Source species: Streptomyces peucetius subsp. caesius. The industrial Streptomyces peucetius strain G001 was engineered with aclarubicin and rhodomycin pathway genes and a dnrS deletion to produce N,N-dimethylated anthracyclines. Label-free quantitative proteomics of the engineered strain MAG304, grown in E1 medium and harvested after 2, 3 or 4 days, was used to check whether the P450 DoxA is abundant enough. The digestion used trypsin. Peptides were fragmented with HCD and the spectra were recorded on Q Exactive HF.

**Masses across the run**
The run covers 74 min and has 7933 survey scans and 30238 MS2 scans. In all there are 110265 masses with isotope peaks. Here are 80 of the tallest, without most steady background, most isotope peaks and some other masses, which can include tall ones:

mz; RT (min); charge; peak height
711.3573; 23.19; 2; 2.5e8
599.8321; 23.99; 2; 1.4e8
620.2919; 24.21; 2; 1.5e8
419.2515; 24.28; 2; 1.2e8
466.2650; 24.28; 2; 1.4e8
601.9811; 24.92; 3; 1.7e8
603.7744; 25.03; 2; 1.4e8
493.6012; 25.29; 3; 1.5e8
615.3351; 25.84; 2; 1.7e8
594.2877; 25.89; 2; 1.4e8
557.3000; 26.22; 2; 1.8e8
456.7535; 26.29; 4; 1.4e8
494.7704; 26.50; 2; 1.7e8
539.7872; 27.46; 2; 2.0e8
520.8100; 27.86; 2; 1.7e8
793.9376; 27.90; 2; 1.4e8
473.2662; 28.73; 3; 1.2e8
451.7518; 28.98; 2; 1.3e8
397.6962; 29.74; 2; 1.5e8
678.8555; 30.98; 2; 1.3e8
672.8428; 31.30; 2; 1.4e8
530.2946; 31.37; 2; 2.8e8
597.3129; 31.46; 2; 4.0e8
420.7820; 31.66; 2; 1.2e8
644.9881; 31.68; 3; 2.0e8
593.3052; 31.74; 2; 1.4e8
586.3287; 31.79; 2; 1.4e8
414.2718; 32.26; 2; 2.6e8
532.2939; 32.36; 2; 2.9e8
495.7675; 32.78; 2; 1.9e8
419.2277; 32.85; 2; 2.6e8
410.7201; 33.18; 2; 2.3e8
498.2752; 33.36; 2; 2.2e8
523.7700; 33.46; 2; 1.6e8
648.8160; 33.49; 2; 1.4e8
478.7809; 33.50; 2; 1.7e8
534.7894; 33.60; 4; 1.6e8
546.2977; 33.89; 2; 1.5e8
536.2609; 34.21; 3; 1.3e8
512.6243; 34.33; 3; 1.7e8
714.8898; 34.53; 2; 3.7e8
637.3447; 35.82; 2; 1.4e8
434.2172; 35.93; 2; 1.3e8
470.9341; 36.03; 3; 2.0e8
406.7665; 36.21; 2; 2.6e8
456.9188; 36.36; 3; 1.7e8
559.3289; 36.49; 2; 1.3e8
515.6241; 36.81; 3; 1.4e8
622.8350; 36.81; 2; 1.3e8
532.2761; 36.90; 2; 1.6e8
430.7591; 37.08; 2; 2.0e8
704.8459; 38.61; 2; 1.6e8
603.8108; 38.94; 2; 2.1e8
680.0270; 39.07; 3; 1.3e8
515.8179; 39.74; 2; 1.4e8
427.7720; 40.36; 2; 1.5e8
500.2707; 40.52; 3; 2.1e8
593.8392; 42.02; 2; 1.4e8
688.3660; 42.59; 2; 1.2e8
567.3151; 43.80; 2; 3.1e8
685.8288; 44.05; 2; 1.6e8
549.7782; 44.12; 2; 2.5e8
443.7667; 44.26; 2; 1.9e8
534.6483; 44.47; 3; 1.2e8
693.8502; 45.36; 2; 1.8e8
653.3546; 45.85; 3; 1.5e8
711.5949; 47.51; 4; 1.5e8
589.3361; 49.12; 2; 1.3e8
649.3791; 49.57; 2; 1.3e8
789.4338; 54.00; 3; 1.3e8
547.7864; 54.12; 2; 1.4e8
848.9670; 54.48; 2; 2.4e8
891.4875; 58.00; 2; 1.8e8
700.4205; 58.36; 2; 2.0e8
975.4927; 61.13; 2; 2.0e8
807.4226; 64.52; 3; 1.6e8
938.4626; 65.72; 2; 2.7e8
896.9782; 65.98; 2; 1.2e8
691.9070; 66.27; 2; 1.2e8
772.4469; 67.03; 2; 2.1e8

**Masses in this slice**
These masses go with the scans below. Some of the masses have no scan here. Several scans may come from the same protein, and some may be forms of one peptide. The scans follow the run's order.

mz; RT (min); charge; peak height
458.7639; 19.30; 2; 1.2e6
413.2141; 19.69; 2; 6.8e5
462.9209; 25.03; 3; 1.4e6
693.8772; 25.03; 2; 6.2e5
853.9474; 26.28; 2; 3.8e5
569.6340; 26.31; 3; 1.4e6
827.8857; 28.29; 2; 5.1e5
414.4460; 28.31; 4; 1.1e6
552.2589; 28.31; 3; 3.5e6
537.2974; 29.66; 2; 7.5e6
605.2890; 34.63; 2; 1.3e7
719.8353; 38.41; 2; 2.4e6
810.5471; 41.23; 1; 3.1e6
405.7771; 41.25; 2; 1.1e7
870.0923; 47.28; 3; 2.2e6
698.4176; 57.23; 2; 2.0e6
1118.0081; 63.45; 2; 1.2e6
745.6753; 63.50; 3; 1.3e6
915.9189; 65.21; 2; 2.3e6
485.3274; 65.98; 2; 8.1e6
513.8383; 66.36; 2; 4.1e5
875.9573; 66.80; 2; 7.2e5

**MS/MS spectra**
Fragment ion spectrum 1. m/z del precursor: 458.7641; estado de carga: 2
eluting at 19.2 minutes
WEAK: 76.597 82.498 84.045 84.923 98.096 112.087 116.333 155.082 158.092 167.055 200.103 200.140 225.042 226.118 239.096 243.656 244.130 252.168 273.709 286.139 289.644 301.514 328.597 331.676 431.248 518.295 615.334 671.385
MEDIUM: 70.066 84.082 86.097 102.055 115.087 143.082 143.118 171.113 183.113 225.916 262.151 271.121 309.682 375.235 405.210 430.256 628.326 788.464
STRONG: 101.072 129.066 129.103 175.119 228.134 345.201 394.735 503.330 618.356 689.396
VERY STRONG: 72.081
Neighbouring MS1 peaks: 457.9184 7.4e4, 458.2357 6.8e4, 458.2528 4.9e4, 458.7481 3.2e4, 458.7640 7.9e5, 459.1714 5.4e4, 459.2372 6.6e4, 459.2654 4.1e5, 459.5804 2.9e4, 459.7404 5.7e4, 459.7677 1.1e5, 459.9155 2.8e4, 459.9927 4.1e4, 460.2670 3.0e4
Fragment annotation:
ion	m/z
immonium V	72.081
immonium K-NH3	84.082
immonium L/I	86.097
a_2	101.072
immonium R-NH3	112.087
b_2	129.066
int(AV-CO)	143.118
y_1-NH3	158.092
int(AV)	171.113
y_1	175.119
a_3	200.140
b_3	228.134
y_4-NH3^2	243.656
int(DK)	244.130
y_4^2	252.168
y_2	262.151
int(VAD)	286.139
y_5^2	309.682
y_6^2	345.201
y_3	375.235
y_7^2	394.735
y_8^2	430.256
y_4	503.330
y_5	618.356
y_6-H2O	671.385
y_6	689.396
y_7	788.464
Top hit: GAVADKLSR
Assignment confidence: 0.99
From: Dihydrolipoamide acetyltransferase component of pyruvate dehydrogenase complex (OGH68_18890, A0ABY6I8J4)

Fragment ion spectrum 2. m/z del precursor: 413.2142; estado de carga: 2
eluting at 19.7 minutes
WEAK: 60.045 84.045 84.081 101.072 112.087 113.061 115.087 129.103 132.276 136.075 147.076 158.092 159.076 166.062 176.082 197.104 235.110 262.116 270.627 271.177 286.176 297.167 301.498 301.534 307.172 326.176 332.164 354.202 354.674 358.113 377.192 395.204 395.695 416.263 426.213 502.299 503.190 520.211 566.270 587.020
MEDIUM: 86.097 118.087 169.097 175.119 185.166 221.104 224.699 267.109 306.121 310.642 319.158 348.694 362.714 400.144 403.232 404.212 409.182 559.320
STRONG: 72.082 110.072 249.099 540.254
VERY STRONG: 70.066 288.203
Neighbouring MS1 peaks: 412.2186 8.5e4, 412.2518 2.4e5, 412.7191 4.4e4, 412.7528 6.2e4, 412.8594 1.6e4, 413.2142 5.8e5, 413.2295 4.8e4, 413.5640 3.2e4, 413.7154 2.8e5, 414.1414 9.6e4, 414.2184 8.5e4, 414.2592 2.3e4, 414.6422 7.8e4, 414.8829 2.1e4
Fragment annotation:
ion	m/z
immonium V	72.082
immonium E-H2O	84.045
immonium L/I	86.097
immonium H	110.072
immonium R-NH3	112.087
y_1-NH3	158.092
y_1	175.119
b_2-H2O	249.099
b_2	267.109
y_2-NH3	271.177
y_2	288.203
b_3-H2O	306.121
y_6^2	348.694
y_3	403.232
prec-H2O^2	404.212
int(HGVD)	409.182
y_4	502.299
b_5-H2O	520.211
y_5	559.320
Top hit: EHGVDLR
Assignment confidence: 0.99
From: Dihydrolipoamide acetyltransferase component of pyruvate dehydrogenase complex (OGH68_18890, A0ABY6I8J4)

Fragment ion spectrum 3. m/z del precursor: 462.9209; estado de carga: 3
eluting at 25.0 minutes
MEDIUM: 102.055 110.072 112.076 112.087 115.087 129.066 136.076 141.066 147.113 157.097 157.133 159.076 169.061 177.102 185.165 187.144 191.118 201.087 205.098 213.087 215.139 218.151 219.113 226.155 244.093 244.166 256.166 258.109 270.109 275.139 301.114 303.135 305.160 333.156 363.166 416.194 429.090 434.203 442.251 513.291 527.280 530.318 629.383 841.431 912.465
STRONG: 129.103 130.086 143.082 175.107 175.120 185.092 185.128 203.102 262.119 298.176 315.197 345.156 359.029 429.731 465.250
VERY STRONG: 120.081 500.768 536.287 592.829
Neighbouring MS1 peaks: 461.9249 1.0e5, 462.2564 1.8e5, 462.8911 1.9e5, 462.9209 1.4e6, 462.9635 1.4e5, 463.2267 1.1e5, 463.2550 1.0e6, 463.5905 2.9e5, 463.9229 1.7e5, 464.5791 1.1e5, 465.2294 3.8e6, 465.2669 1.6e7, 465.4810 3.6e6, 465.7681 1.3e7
Fragment annotation:
ion	m/z
immonium R-NH3	112.087
int(AA-CO)	115.087
int(AG)	129.066
int(AA)	143.082
int(LA-CO)	157.133
a_2	175.107
y_1	175.120
b_2-H2O	185.092
int(LA)	185.128
int(TL-CO)	187.144
b_2	203.102
int(TL)	215.139
int(LAA)	256.166
b_3-H2O	298.176
int(AGGD)	301.114
y_6^2	315.197
y_9^2	429.731
y_4-NH3	442.251
y_10^2	465.250
y_11^2	500.768
y_5-NH3	513.291
y_12-H2O^2	527.280
y_5	530.318
y_12^2	536.287
y_13^2	592.829
y_6	629.383
y_9-NH3	841.431
y_10-NH3	912.465
Top hit: TTLAAAGGDVAGARR
Assignment confidence: 0.99

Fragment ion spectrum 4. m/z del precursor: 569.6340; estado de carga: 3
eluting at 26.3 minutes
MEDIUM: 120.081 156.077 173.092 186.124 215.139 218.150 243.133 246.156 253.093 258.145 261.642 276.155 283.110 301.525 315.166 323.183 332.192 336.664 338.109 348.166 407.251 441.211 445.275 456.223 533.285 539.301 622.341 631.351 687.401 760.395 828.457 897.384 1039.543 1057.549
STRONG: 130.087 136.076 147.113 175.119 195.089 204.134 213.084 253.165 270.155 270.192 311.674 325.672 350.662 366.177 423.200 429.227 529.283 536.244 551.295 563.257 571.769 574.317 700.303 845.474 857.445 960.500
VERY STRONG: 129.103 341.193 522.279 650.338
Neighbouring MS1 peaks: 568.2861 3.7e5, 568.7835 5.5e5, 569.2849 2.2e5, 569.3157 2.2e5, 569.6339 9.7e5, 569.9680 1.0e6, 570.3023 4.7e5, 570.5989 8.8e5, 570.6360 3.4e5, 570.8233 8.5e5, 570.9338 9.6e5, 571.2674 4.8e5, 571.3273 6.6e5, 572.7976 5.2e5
Fragment annotation:
ion	m/z
y_1-H2O	129.103
y_1-NH3	130.087
y_1	147.113
y_2	218.150
b_2-NH3	253.165
b_4^2	261.642
b_2	270.192
y_3-NH3	315.166
b_5^2	325.672
y_3	332.192
b_3	407.251
b_7-NH3^2	423.200
y_4	445.275
b_4	522.279
y_10^2	529.283
y_5	574.317
a_5	622.341
b_5	650.338
y_6	687.401
y_8	845.474
y_9	960.500
y_10-H2O	1039.543
y_10	1057.549
Top hit: LRHDQPN(+0.98)GTLELNAK
Assignment confidence: 0.99
From: Metallopeptidase TldD-related protein (OGH68_07900, A0ABY6I3R9)

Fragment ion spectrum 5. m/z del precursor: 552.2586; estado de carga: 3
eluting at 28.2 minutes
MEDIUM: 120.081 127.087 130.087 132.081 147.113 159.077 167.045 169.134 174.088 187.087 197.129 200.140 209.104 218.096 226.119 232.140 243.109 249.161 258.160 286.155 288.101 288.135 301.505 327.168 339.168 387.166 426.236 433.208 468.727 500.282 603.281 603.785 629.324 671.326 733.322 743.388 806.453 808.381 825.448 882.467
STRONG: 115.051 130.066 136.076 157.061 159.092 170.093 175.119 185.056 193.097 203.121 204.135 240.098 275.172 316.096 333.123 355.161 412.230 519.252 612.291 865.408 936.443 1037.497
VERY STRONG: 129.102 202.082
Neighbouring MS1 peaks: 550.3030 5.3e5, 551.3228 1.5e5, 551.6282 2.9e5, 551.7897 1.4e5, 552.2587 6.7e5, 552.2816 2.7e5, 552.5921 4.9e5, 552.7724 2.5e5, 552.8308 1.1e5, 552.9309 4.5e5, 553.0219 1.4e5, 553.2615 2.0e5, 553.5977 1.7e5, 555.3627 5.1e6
Fragment annotation:
ion	m/z
y_1-H2O	129.102
y_1-NH3	130.087
y_1	147.113
immonium W	159.092
a_2	174.088
b_2-NH3	185.056
b_2	202.082
y_2	204.135
int(HA)	209.104
int(VW-CO)	258.160
y_3	275.172
int(VW)	286.155
int(WT)	288.135
b_3-NH3	316.096
b_3	333.123
y_4	412.230
y_8^2	433.208
y_9^2	468.727
y_10^2	519.252
y_11-H2O^2	603.281
y_11-H2O^2 iso1	603.785
y_11^2	612.291
y_6	671.326
y_7	808.381
y_8	865.408
y_9	936.443
y_10	1037.497
Top hit: SNMVWTAGHC(+57.02)VHAGK
Assignment confidence: 0.99
From: Secreted protein (OGH68_27665, A0ABY6ICZ8)

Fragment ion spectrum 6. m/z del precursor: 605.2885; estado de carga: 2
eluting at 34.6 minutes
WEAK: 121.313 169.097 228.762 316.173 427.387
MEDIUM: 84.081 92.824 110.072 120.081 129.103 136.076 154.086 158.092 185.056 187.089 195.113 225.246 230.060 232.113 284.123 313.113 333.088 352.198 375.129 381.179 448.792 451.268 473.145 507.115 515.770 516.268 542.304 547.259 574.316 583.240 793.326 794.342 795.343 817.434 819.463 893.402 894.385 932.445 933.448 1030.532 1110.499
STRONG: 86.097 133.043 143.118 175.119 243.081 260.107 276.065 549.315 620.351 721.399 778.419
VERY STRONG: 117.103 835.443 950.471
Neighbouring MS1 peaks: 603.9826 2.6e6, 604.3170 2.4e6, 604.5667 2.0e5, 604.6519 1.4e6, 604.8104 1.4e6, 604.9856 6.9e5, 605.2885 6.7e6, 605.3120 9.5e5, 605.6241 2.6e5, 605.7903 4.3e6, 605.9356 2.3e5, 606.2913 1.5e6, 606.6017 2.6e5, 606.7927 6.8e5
Fragment annotation:
ion	m/z
immonium L/I	86.097
immonium F	120.081
immonium C(cam)	133.043
y_1-NH3	158.092
y_1	175.119
a_2	232.113
b_2	260.107
int(C(+57.02)D)	276.065
int(C(+57.02)DG)	333.088
y_7-H2O^2	352.198
b_3	375.129
y_5	549.315
y_6	620.351
y_7	721.399
y_8	778.419
y_9-H2O	817.434
y_9	835.443
y_10-NH3	933.448
y_10	950.471
y_11	1110.499
Top hit: VC(+57.02)DGGTAGGFLR
Assignment confidence: 0.99
From: Dihydrolipoamide acetyltransferase component of pyruvate dehydrogenase complex (OGH68_18890, A0ABY6I8J4)

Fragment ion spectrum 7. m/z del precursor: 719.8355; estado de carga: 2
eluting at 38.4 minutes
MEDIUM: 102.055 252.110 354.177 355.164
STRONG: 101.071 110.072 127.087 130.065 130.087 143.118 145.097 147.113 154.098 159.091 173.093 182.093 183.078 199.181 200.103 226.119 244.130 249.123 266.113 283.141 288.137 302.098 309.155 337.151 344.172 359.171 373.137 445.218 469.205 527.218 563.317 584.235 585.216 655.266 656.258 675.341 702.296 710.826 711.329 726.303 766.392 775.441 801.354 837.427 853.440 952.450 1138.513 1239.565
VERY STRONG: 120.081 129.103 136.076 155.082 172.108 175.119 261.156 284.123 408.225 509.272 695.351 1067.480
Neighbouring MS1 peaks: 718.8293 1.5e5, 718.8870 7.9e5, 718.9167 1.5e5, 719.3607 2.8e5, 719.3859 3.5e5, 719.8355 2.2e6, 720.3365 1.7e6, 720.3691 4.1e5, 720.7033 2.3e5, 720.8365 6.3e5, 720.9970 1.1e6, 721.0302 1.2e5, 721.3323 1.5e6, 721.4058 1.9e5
Fragment annotation:
ion	m/z
a_1	101.071
immonium F	120.081
y_1-H2O	129.103
y_1-NH3	130.087
int(AT-CO)	145.097
y_1	147.113
int(AT-H2O)	155.082
immonium W	159.091
a_2	172.108
int(AT)	173.093
b_2-H2O	182.093
b_2-NH3	183.078
b_2	200.103
y_2-NH3	244.130
int(TF)	249.123
y_2	261.156
b_3-H2O	283.141
b_3-NH3	284.123
int(WT)	288.137
int(ADD)	302.098
b_4-H2O	354.177
b_4-NH3	355.164
int(AWT)	359.171
int(ADDA)	373.137
y_3	408.225
b_5-H2O	469.205
y_4	509.272
b_6-H2O	584.235
b_6-NH3	585.216
b_7-H2O	655.266
b_7-NH3	656.258
y_5	695.351
prec-H2O^2	710.826
prec-H2O^2 iso1	711.329
b_8-H2O	726.303
y_6	766.392
y_7	837.427
y_8	952.450
y_9	1067.480
y_10	1138.513
y_11	1239.565
Top hit: QATADDAAWTFNK
Assignment confidence: 0.99

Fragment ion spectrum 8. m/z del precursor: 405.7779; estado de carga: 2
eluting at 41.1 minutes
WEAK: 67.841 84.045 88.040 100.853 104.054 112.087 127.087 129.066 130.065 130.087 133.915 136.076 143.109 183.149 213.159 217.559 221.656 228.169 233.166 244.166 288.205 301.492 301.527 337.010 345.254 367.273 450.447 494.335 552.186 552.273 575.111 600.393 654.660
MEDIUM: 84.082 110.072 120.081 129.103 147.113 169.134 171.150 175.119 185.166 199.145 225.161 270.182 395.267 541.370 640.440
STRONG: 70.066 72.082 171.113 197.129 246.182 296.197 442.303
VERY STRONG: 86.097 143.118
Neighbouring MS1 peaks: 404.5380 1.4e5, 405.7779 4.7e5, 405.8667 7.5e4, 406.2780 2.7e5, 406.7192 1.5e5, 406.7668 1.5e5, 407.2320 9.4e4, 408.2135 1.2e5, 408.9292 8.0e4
Fragment annotation:
ion	m/z
immonium P	70.066
immonium V	72.082
immonium K-NH3	84.082
immonium L/I	86.097
y_1-H2O	129.103
y_1-NH3	130.087
a_2	143.118
y_1	147.113
int(VP-CO)	169.134
b_2	171.113
int(VV-CO)	171.150
int(LV-CO)	185.166
int(VP)	197.129
int(VV)	199.145
int(LV)	213.159
y_4^2	221.656
y_2-H2O	228.169
y_2	246.182
b_3	270.182
int(VVP)	296.197
y_3	345.254
int(VVPV)	395.267
y_4	442.303
y_5	541.370
y_6	640.440
Top hit: GLVVPVVK
Assignment confidence: 0.99
From: Dihydrolipoamide acetyltransferase component of pyruvate dehydrogenase complex (OGH68_18890, A0ABY6I8J4)

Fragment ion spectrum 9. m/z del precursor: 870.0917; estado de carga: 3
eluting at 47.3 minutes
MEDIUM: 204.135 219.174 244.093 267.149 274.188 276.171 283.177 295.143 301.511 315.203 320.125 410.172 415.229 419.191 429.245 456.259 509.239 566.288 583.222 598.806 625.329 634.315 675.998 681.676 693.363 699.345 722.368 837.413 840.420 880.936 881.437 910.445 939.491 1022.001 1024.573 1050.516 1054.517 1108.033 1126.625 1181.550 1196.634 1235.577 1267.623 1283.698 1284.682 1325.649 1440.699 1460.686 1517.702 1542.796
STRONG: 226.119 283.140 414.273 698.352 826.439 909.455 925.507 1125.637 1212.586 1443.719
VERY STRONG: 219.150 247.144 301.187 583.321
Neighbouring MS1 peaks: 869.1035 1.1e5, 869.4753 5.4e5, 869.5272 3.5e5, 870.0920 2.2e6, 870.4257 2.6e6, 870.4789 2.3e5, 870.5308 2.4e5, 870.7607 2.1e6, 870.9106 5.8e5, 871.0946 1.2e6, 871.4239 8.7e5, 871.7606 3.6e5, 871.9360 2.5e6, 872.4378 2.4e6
Fragment annotation:
ion	m/z
y_2	204.135
a_2	219.150
int(PQ)	226.119
b_2	247.144
int(FF-CO)	267.149
int(GPQ)	283.140
y_3-H2O	283.177
int(FF)	295.143
y_3	301.187
int(FDG)	320.125
int(FFD)	410.172
y_4	415.229
b_4	509.239
y_6-NH3	566.288
y_6	583.321
y_7	698.352
y_14^2	722.368
y_8	826.439
y_16^2	837.413
y_17^2	880.936
y_17^2 iso1	881.437
y_18^2	909.455
y_9	925.507
y_20^2	1022.001
y_10	1024.573
y_21^2	1050.516
y_22^2	1108.033
y_11	1125.637
y_23^2	1181.550
y_13	1283.698
y_14	1443.719
y_15	1542.796
Top hit: VFFDGPQGSMVC(+57.02)SATVVKDPANPGK
Assignment confidence: 0.99
From: Secreted protein (OGH68_27665, A0ABY6ICZ8)

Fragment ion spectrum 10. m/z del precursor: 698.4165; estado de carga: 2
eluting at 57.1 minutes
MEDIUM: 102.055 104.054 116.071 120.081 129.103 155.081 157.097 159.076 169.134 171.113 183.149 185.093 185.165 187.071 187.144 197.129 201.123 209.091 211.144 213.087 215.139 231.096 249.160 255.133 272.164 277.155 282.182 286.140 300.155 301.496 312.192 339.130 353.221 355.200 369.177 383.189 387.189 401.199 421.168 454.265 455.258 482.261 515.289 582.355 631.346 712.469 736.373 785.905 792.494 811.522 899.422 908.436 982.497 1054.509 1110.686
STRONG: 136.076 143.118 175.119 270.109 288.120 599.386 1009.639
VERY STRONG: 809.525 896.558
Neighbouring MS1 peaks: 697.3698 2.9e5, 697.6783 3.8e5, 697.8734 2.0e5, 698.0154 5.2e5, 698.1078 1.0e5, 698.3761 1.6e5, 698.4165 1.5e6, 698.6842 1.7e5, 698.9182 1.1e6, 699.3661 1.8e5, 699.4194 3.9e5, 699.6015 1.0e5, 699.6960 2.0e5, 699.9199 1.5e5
Fragment annotation:
ion	m/z
immonium E	102.055
a_2	129.103
b_2	157.097
int(GE-CO)	159.076
y_1	175.119
int(PL-CO)	183.149
int(SP)	185.093
int(GE)	187.071
int(TL-CO)	187.144
int(TL-H2O)	197.129
int(LS)	201.123
int(PL)	211.144
int(ET-H2O)	213.087
int(TL)	215.139
int(ET)	231.096
int(GET-H2O)	270.109
b_3	286.140
int(GET)	288.120
int(PLT)	312.192
b_4-H2O	369.177
b_4	387.189
b_5-H2O	482.261
y_5-NH3	582.355
y_5	599.386
y_6	712.469
y_7-NH3	792.494
y_7	809.525
y_8	896.558
y_9	1009.639
y_10	1110.686
Top hit: VGETLSPLPLTLR
Assignment confidence: 0.99
From: Metallopeptidase TldD-related protein (OGH68_07900, A0ABY6I3R9)

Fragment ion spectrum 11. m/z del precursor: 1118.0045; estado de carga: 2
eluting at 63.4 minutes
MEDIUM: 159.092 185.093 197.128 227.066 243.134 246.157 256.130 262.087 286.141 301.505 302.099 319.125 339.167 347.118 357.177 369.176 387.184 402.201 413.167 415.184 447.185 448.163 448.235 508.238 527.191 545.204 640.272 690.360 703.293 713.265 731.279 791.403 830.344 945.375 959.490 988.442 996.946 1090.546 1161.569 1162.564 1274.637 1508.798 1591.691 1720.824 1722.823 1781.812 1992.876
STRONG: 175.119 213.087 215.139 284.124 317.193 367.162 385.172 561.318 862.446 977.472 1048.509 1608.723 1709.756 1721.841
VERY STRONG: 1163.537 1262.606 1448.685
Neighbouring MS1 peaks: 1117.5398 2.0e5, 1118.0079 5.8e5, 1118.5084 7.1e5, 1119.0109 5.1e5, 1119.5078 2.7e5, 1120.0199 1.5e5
Fragment annotation:
ion	m/z
immonium W	159.092
y_1	175.119
int(PD-CO)	185.093
int(PD)	213.087
a_2	215.139
b_2	243.134
y_2	246.157
int(TC(+57.02))	262.087
int(PDA)	284.124
int(VDA)	286.141
int(DAD)	302.099
y_3	317.193
int(C(+57.02)W-CO)	319.125
int(C(+57.02)W)	347.118
int(PDAT)	385.172
int(TC(+57.02)W)	448.163
y_4	448.235
b_5-H2O	508.238
int(PDATC(+57.02))	545.204
y_5	561.318
y_6	690.360
int(PDATC(+57.02)W)	731.279
y_7	791.403
y_8	862.446
y_9	977.472
y_18^2	996.946
y_10	1048.509
y_11	1163.537
y_12	1262.606
y_13	1448.685
y_14-NH3	1591.691
y_14	1608.723
y_15	1709.756
y_18	1992.876
Top hit: EIPDATC(+57.02)WVDADATELMAAR
Assignment confidence: 0.99
From: Dihydrolipoamide acetyltransferase component of pyruvate dehydrogenase complex (OGH68_18890, A0ABY6I8J4)

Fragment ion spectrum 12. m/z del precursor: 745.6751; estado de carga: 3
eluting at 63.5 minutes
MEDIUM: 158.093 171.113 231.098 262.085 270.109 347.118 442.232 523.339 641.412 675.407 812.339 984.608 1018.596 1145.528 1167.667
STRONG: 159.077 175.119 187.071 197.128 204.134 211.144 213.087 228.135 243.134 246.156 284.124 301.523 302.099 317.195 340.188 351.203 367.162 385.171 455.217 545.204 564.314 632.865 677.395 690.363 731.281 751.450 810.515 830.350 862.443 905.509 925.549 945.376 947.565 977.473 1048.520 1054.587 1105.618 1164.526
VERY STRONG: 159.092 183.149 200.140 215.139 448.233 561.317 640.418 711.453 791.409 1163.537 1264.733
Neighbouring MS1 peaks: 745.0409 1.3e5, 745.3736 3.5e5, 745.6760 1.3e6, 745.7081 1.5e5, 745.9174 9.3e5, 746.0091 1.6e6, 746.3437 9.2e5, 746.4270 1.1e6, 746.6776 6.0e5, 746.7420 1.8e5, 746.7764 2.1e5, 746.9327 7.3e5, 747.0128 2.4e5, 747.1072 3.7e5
Same neutral mass as scan 11, in a different charge state and at about the same time. Recurring here: that scan's y_4, y_5, y_6, y_7, y_8, y_9, y_10 and y_11.
Fragment annotation:
ion	m/z
y_1-NH3	158.093
immonium W	159.092
y_1	175.119
a_2	215.139
b_2	243.134
y_2	246.156
int(PDA)	284.124
int(DAD)	302.099
y_3	317.195
b_3	340.188
int(PDAT)	385.171
y_4	448.233
b_4	455.217
int(PDATC(+57.02))	545.204
y_5	561.317
y_6	690.363
int(PDATC(+57.02)W)	731.281
y_7	791.409
y_8	862.443
y_9	977.473
y_10	1048.520
y_11-H2O	1145.528
y_11	1163.537
Top hit: EIPDATC(+57.02)WVDADATELMAAR
Assignment confidence: 0.99
From: Dihydrolipoamide acetyltransferase component of pyruvate dehydrogenase complex (OGH68_18890, A0ABY6I8J4)
Looks chimeric with: LGTNSLLDINVFGK/2 at m/z 745.92, with b_2 171.113, y_2 204.134, y_3 351.203, y_5 564.314, y_6 677.395, y_8 905.509, y_9 1018.596

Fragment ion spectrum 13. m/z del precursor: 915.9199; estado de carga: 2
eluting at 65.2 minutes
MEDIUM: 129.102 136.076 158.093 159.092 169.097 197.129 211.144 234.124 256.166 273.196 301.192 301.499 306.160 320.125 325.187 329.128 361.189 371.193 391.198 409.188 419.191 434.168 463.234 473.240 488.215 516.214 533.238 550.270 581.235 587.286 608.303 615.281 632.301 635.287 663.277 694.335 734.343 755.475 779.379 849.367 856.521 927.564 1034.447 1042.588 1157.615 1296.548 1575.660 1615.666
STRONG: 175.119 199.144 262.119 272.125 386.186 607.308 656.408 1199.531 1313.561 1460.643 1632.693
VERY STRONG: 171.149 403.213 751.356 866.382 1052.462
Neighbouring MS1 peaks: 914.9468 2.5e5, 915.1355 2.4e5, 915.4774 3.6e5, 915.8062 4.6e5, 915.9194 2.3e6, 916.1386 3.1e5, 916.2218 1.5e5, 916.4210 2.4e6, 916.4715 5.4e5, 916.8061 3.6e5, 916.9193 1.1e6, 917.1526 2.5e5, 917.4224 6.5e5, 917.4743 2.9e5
Fragment annotation:
ion	m/z
y_1-NH3	158.093
immonium W	159.092
a_2	171.149
y_1	175.119
b_2	199.144
int(FN-CO)	234.124
b_3	256.166
int(FN)	262.119
int(VGD)	272.125
y_2	306.160
int(GDF)	320.125
b_4	371.193
y_3-NH3	386.186
y_3	403.213
int(FNF)	409.188
int(VGDF)	419.191
int(GDFN)	434.168
y_5	607.308
b_6-NH3	615.281
b_6	632.301
y_6	694.335
y_7	751.356
b_7	779.379
y_8	866.382
y_9-H2O	1034.447
y_9	1052.462
y_10	1199.531
y_11-NH3	1296.548
y_12	1460.643
y_13	1575.660
y_14-NH3	1615.666
y_14	1632.693
Top hit: VVGDFNFWDGSGFPMR
Assignment confidence: 0.99
Looks chimeric with: TEGLDVYAPC(+57.02)ALGGALNDATVPVLTAR/3 at m/z 915.47, with y_6 656.408, y_7 755.475, y_8 856.521, y_9 927.564, y_10 1042.588

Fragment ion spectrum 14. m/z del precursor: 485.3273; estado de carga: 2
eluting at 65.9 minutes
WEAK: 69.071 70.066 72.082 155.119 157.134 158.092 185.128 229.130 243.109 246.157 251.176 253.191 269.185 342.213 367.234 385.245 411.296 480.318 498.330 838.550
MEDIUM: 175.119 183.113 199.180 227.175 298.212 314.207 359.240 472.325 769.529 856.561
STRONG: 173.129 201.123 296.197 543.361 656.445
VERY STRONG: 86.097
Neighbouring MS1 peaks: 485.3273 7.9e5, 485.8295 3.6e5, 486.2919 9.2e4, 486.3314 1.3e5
Fragment annotation:
ion	m/z
immonium L/I	86.097
int(LA-CO)	157.134
y_1-NH3	158.092
a_2	173.129
y_1	175.119
b_2-H2O	183.113
int(LA)	185.128
int(LL-CO)	199.180
b_2	201.123
int(LL)	227.175
y_2-NH3	229.130
y_2	246.157
b_3-H2O	296.197
int(LLA)	298.212
b_3	314.207
y_3-NH3	342.213
y_3	359.240
int(SLLA)	385.245
int(LLAL)	411.296
y_4	472.325
b_5-H2O	480.318
b_5	498.330
y_5	543.361
y_6	656.445
y_7	769.529
y_8-H2O	838.550
y_8	856.561
Top hit: ISLLALLAR
Assignment confidence: 0.70
Close rivals: ISLIALLAR - 0.25
The I/L forms fit the peaks equally well.
From: Dihydrolipoamide acetyltransferase component of pyruvate dehydrogenase complex (OGH68_18890, A0ABY6I8J4)

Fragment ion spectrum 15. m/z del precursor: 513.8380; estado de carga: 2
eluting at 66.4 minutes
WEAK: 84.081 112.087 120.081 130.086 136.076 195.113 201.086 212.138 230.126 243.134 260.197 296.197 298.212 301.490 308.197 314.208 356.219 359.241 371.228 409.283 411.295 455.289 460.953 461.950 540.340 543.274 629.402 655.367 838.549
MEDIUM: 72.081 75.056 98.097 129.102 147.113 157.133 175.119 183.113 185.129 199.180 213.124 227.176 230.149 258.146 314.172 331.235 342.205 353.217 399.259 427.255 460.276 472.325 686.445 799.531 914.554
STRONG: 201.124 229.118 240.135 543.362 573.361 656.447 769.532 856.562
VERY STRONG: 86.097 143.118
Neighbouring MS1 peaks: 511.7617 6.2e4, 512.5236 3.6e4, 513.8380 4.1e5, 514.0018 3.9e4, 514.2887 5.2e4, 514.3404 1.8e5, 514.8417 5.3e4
Fragment annotation:
ion	m/z
immonium L/I	86.097
immonium R-NH3	112.087
a_1	143.118
int(LA-CO)	157.133
y_1	175.119
int(SL-H2O)	183.113
int(LA)	185.129
int(LL-CO)	199.180
int(SL)	201.124
int(LL)	227.176
a_2	230.149
b_2-H2O	240.135
b_2	258.146
int(SLL-H2O)	296.197
int(LLA)	298.212
int(SLL)	314.208
b_3-H2O	353.217
y_3	359.241
b_3	371.228
int(LLAL)	411.295
y_4	472.325
y_5	543.362
y_6	656.447
y_7	769.532
y_8-H2O	838.549
y_8	856.562
Top hit: (+57.02)-ISLLALLAR
Assignment confidence: 0.85
From: Dihydrolipoamide acetyltransferase component of pyruvate dehydrogenase complex (OGH68_18890, A0ABY6I8J4)

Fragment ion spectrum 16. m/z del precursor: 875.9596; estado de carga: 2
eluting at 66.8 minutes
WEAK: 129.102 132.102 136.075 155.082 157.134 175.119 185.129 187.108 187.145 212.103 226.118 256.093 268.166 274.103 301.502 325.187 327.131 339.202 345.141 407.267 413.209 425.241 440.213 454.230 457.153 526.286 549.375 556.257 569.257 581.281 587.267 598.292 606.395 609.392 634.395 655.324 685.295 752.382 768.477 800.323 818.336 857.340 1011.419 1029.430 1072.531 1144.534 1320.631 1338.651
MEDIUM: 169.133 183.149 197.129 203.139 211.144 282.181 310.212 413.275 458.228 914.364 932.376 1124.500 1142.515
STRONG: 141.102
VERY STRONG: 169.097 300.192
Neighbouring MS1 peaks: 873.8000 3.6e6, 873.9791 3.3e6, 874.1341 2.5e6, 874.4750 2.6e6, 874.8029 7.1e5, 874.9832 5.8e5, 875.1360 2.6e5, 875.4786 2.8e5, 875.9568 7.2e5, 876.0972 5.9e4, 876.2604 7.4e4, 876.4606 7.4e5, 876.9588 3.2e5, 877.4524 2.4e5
Fragment annotation:
ion	m/z
y_1	132.102
int(PA-CO)	141.102
int(GP)	155.082
int(PA)	169.097
int(PV-CO)	169.133
int(PL-CO)	183.149
y_2-H2O	185.129
int(PV)	197.129
y_2	203.139
int(PL)	211.144
int(GGP)	212.103
b_3-H2O	256.093
int(GPL)	268.166
b_3	274.103
y_3-H2O	282.181
y_3	300.192
int(LPV)	310.212
int(GGPL)	325.187
b_4-H2O	327.131
b_4	345.141
int(PLPV)	407.267
y_4	413.275
b_5-H2O	440.213
b_5	458.228
b_6-H2O	569.257
b_6	587.267
y_6	609.392
b_8-H2O	800.323
b_8	818.336
b_9-H2O	857.340
b_10-H2O	914.364
b_10	932.376
b_11-H2O	1011.419
b_11	1029.430
b_12-H2O	1124.500
b_12	1142.515
b_14-H2O	1320.631
Top hit: DGTALEC(+57.02)AGGPLPVLPAL
Assignment confidence: 0.99

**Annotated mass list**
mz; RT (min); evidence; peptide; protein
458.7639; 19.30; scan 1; GAVADKLSR; Dihydrolipoamide acetyltransferase component of pyruvate dehydrogenase complex (A0ABY6I8J4)
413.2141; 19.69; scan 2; EHGVDLR; Dihydrolipoamide acetyltransferase component of pyruvate dehydrogenase complex (A0ABY6I8J4)
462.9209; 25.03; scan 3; TTLAAAGGDVAGARR; -
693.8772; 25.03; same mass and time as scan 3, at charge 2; TTLAAAGGDVAGARR; -
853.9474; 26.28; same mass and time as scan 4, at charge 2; LRHDQPN(+0.98)GTLELNAK; Metallopeptidase TldD-related protein (A0ABY6I3R9)
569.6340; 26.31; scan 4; LRHDQPN(+0.98)GTLELNAK; Metallopeptidase TldD-related protein (A0ABY6I3R9)
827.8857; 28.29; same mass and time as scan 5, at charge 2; SNMVWTAGHC(+57.02)VHAGK; Secreted protein (A0ABY6ICZ8)
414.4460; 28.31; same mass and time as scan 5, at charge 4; SNMVWTAGHC(+57.02)VHAGK; Secreted protein (A0ABY6ICZ8)
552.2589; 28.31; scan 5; SNMVWTAGHC(+57.02)VHAGK; Secreted protein (A0ABY6ICZ8)
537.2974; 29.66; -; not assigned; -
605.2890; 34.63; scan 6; VC(+57.02)DGGTAGGFLR; Dihydrolipoamide acetyltransferase component of pyruvate dehydrogenase complex (A0ABY6I8J4)
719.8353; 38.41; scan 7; QATADDAAWTFNK; -
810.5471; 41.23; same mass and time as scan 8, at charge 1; GLVVPVVK; Dihydrolipoamide acetyltransferase component of pyruvate dehydrogenase complex (A0ABY6I8J4)
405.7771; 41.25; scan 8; GLVVPVVK; Dihydrolipoamide acetyltransferase component of pyruvate dehydrogenase complex (A0ABY6I8J4)
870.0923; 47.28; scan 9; VFFDGPQGSMVC(+57.02)SATVVKDPANPGK; Secreted protein (A0ABY6ICZ8)
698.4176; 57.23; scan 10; VGETLSPLPLTLR; Metallopeptidase TldD-related protein (A0ABY6I3R9)
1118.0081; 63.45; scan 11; EIPDATC(+57.02)WVDADATELMAAR; Dihydrolipoamide acetyltransferase component of pyruvate dehydrogenase complex (A0ABY6I8J4)
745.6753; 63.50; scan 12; EIPDATC(+57.02)WVDADATELMAAR; Dihydrolipoamide acetyltransferase component of pyruvate dehydrogenase complex (A0ABY6I8J4)
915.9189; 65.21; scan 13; VVGDFNFWDGSGFPMR; -
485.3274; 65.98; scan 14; ISLLALLAR (I or L uncertain); Dihydrolipoamide acetyltransferase component of pyruvate dehydrogenase complex (A0ABY6I8J4)
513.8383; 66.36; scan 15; (+57.02)-ISLLALLAR; Dihydrolipoamide acetyltransferase component of pyruvate dehydrogenase complex (A0ABY6I8J4)
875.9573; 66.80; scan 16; DGTALEC(+57.02)AGGPLPVLPAL; -

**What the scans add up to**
- Scans 1, 2, 6, 8, 11, 12, 14 and 15: 6 peptides of Dihydrolipoamide acetyltransferase component of pyruvate dehydrogenase complex (OGH68_18890, A0ABY6I8J4). These scans cover residues 220-226, 279-287, 291-310, 321-329, 369-376 and 469-480 of its 496 residues.
- Scans 4 and 10: 2 peptides of Metallopeptidase TldD-related protein (OGH68_07900, A0ABY6I3R9). These scans cover residues 168-182 and 270-282 of its 464 residues.
- Scans 5 and 9: 2 peptides of Secreted protein (OGH68_27665, A0ABY6ICZ8). These scans cover residues 149-188 of its 391 residues.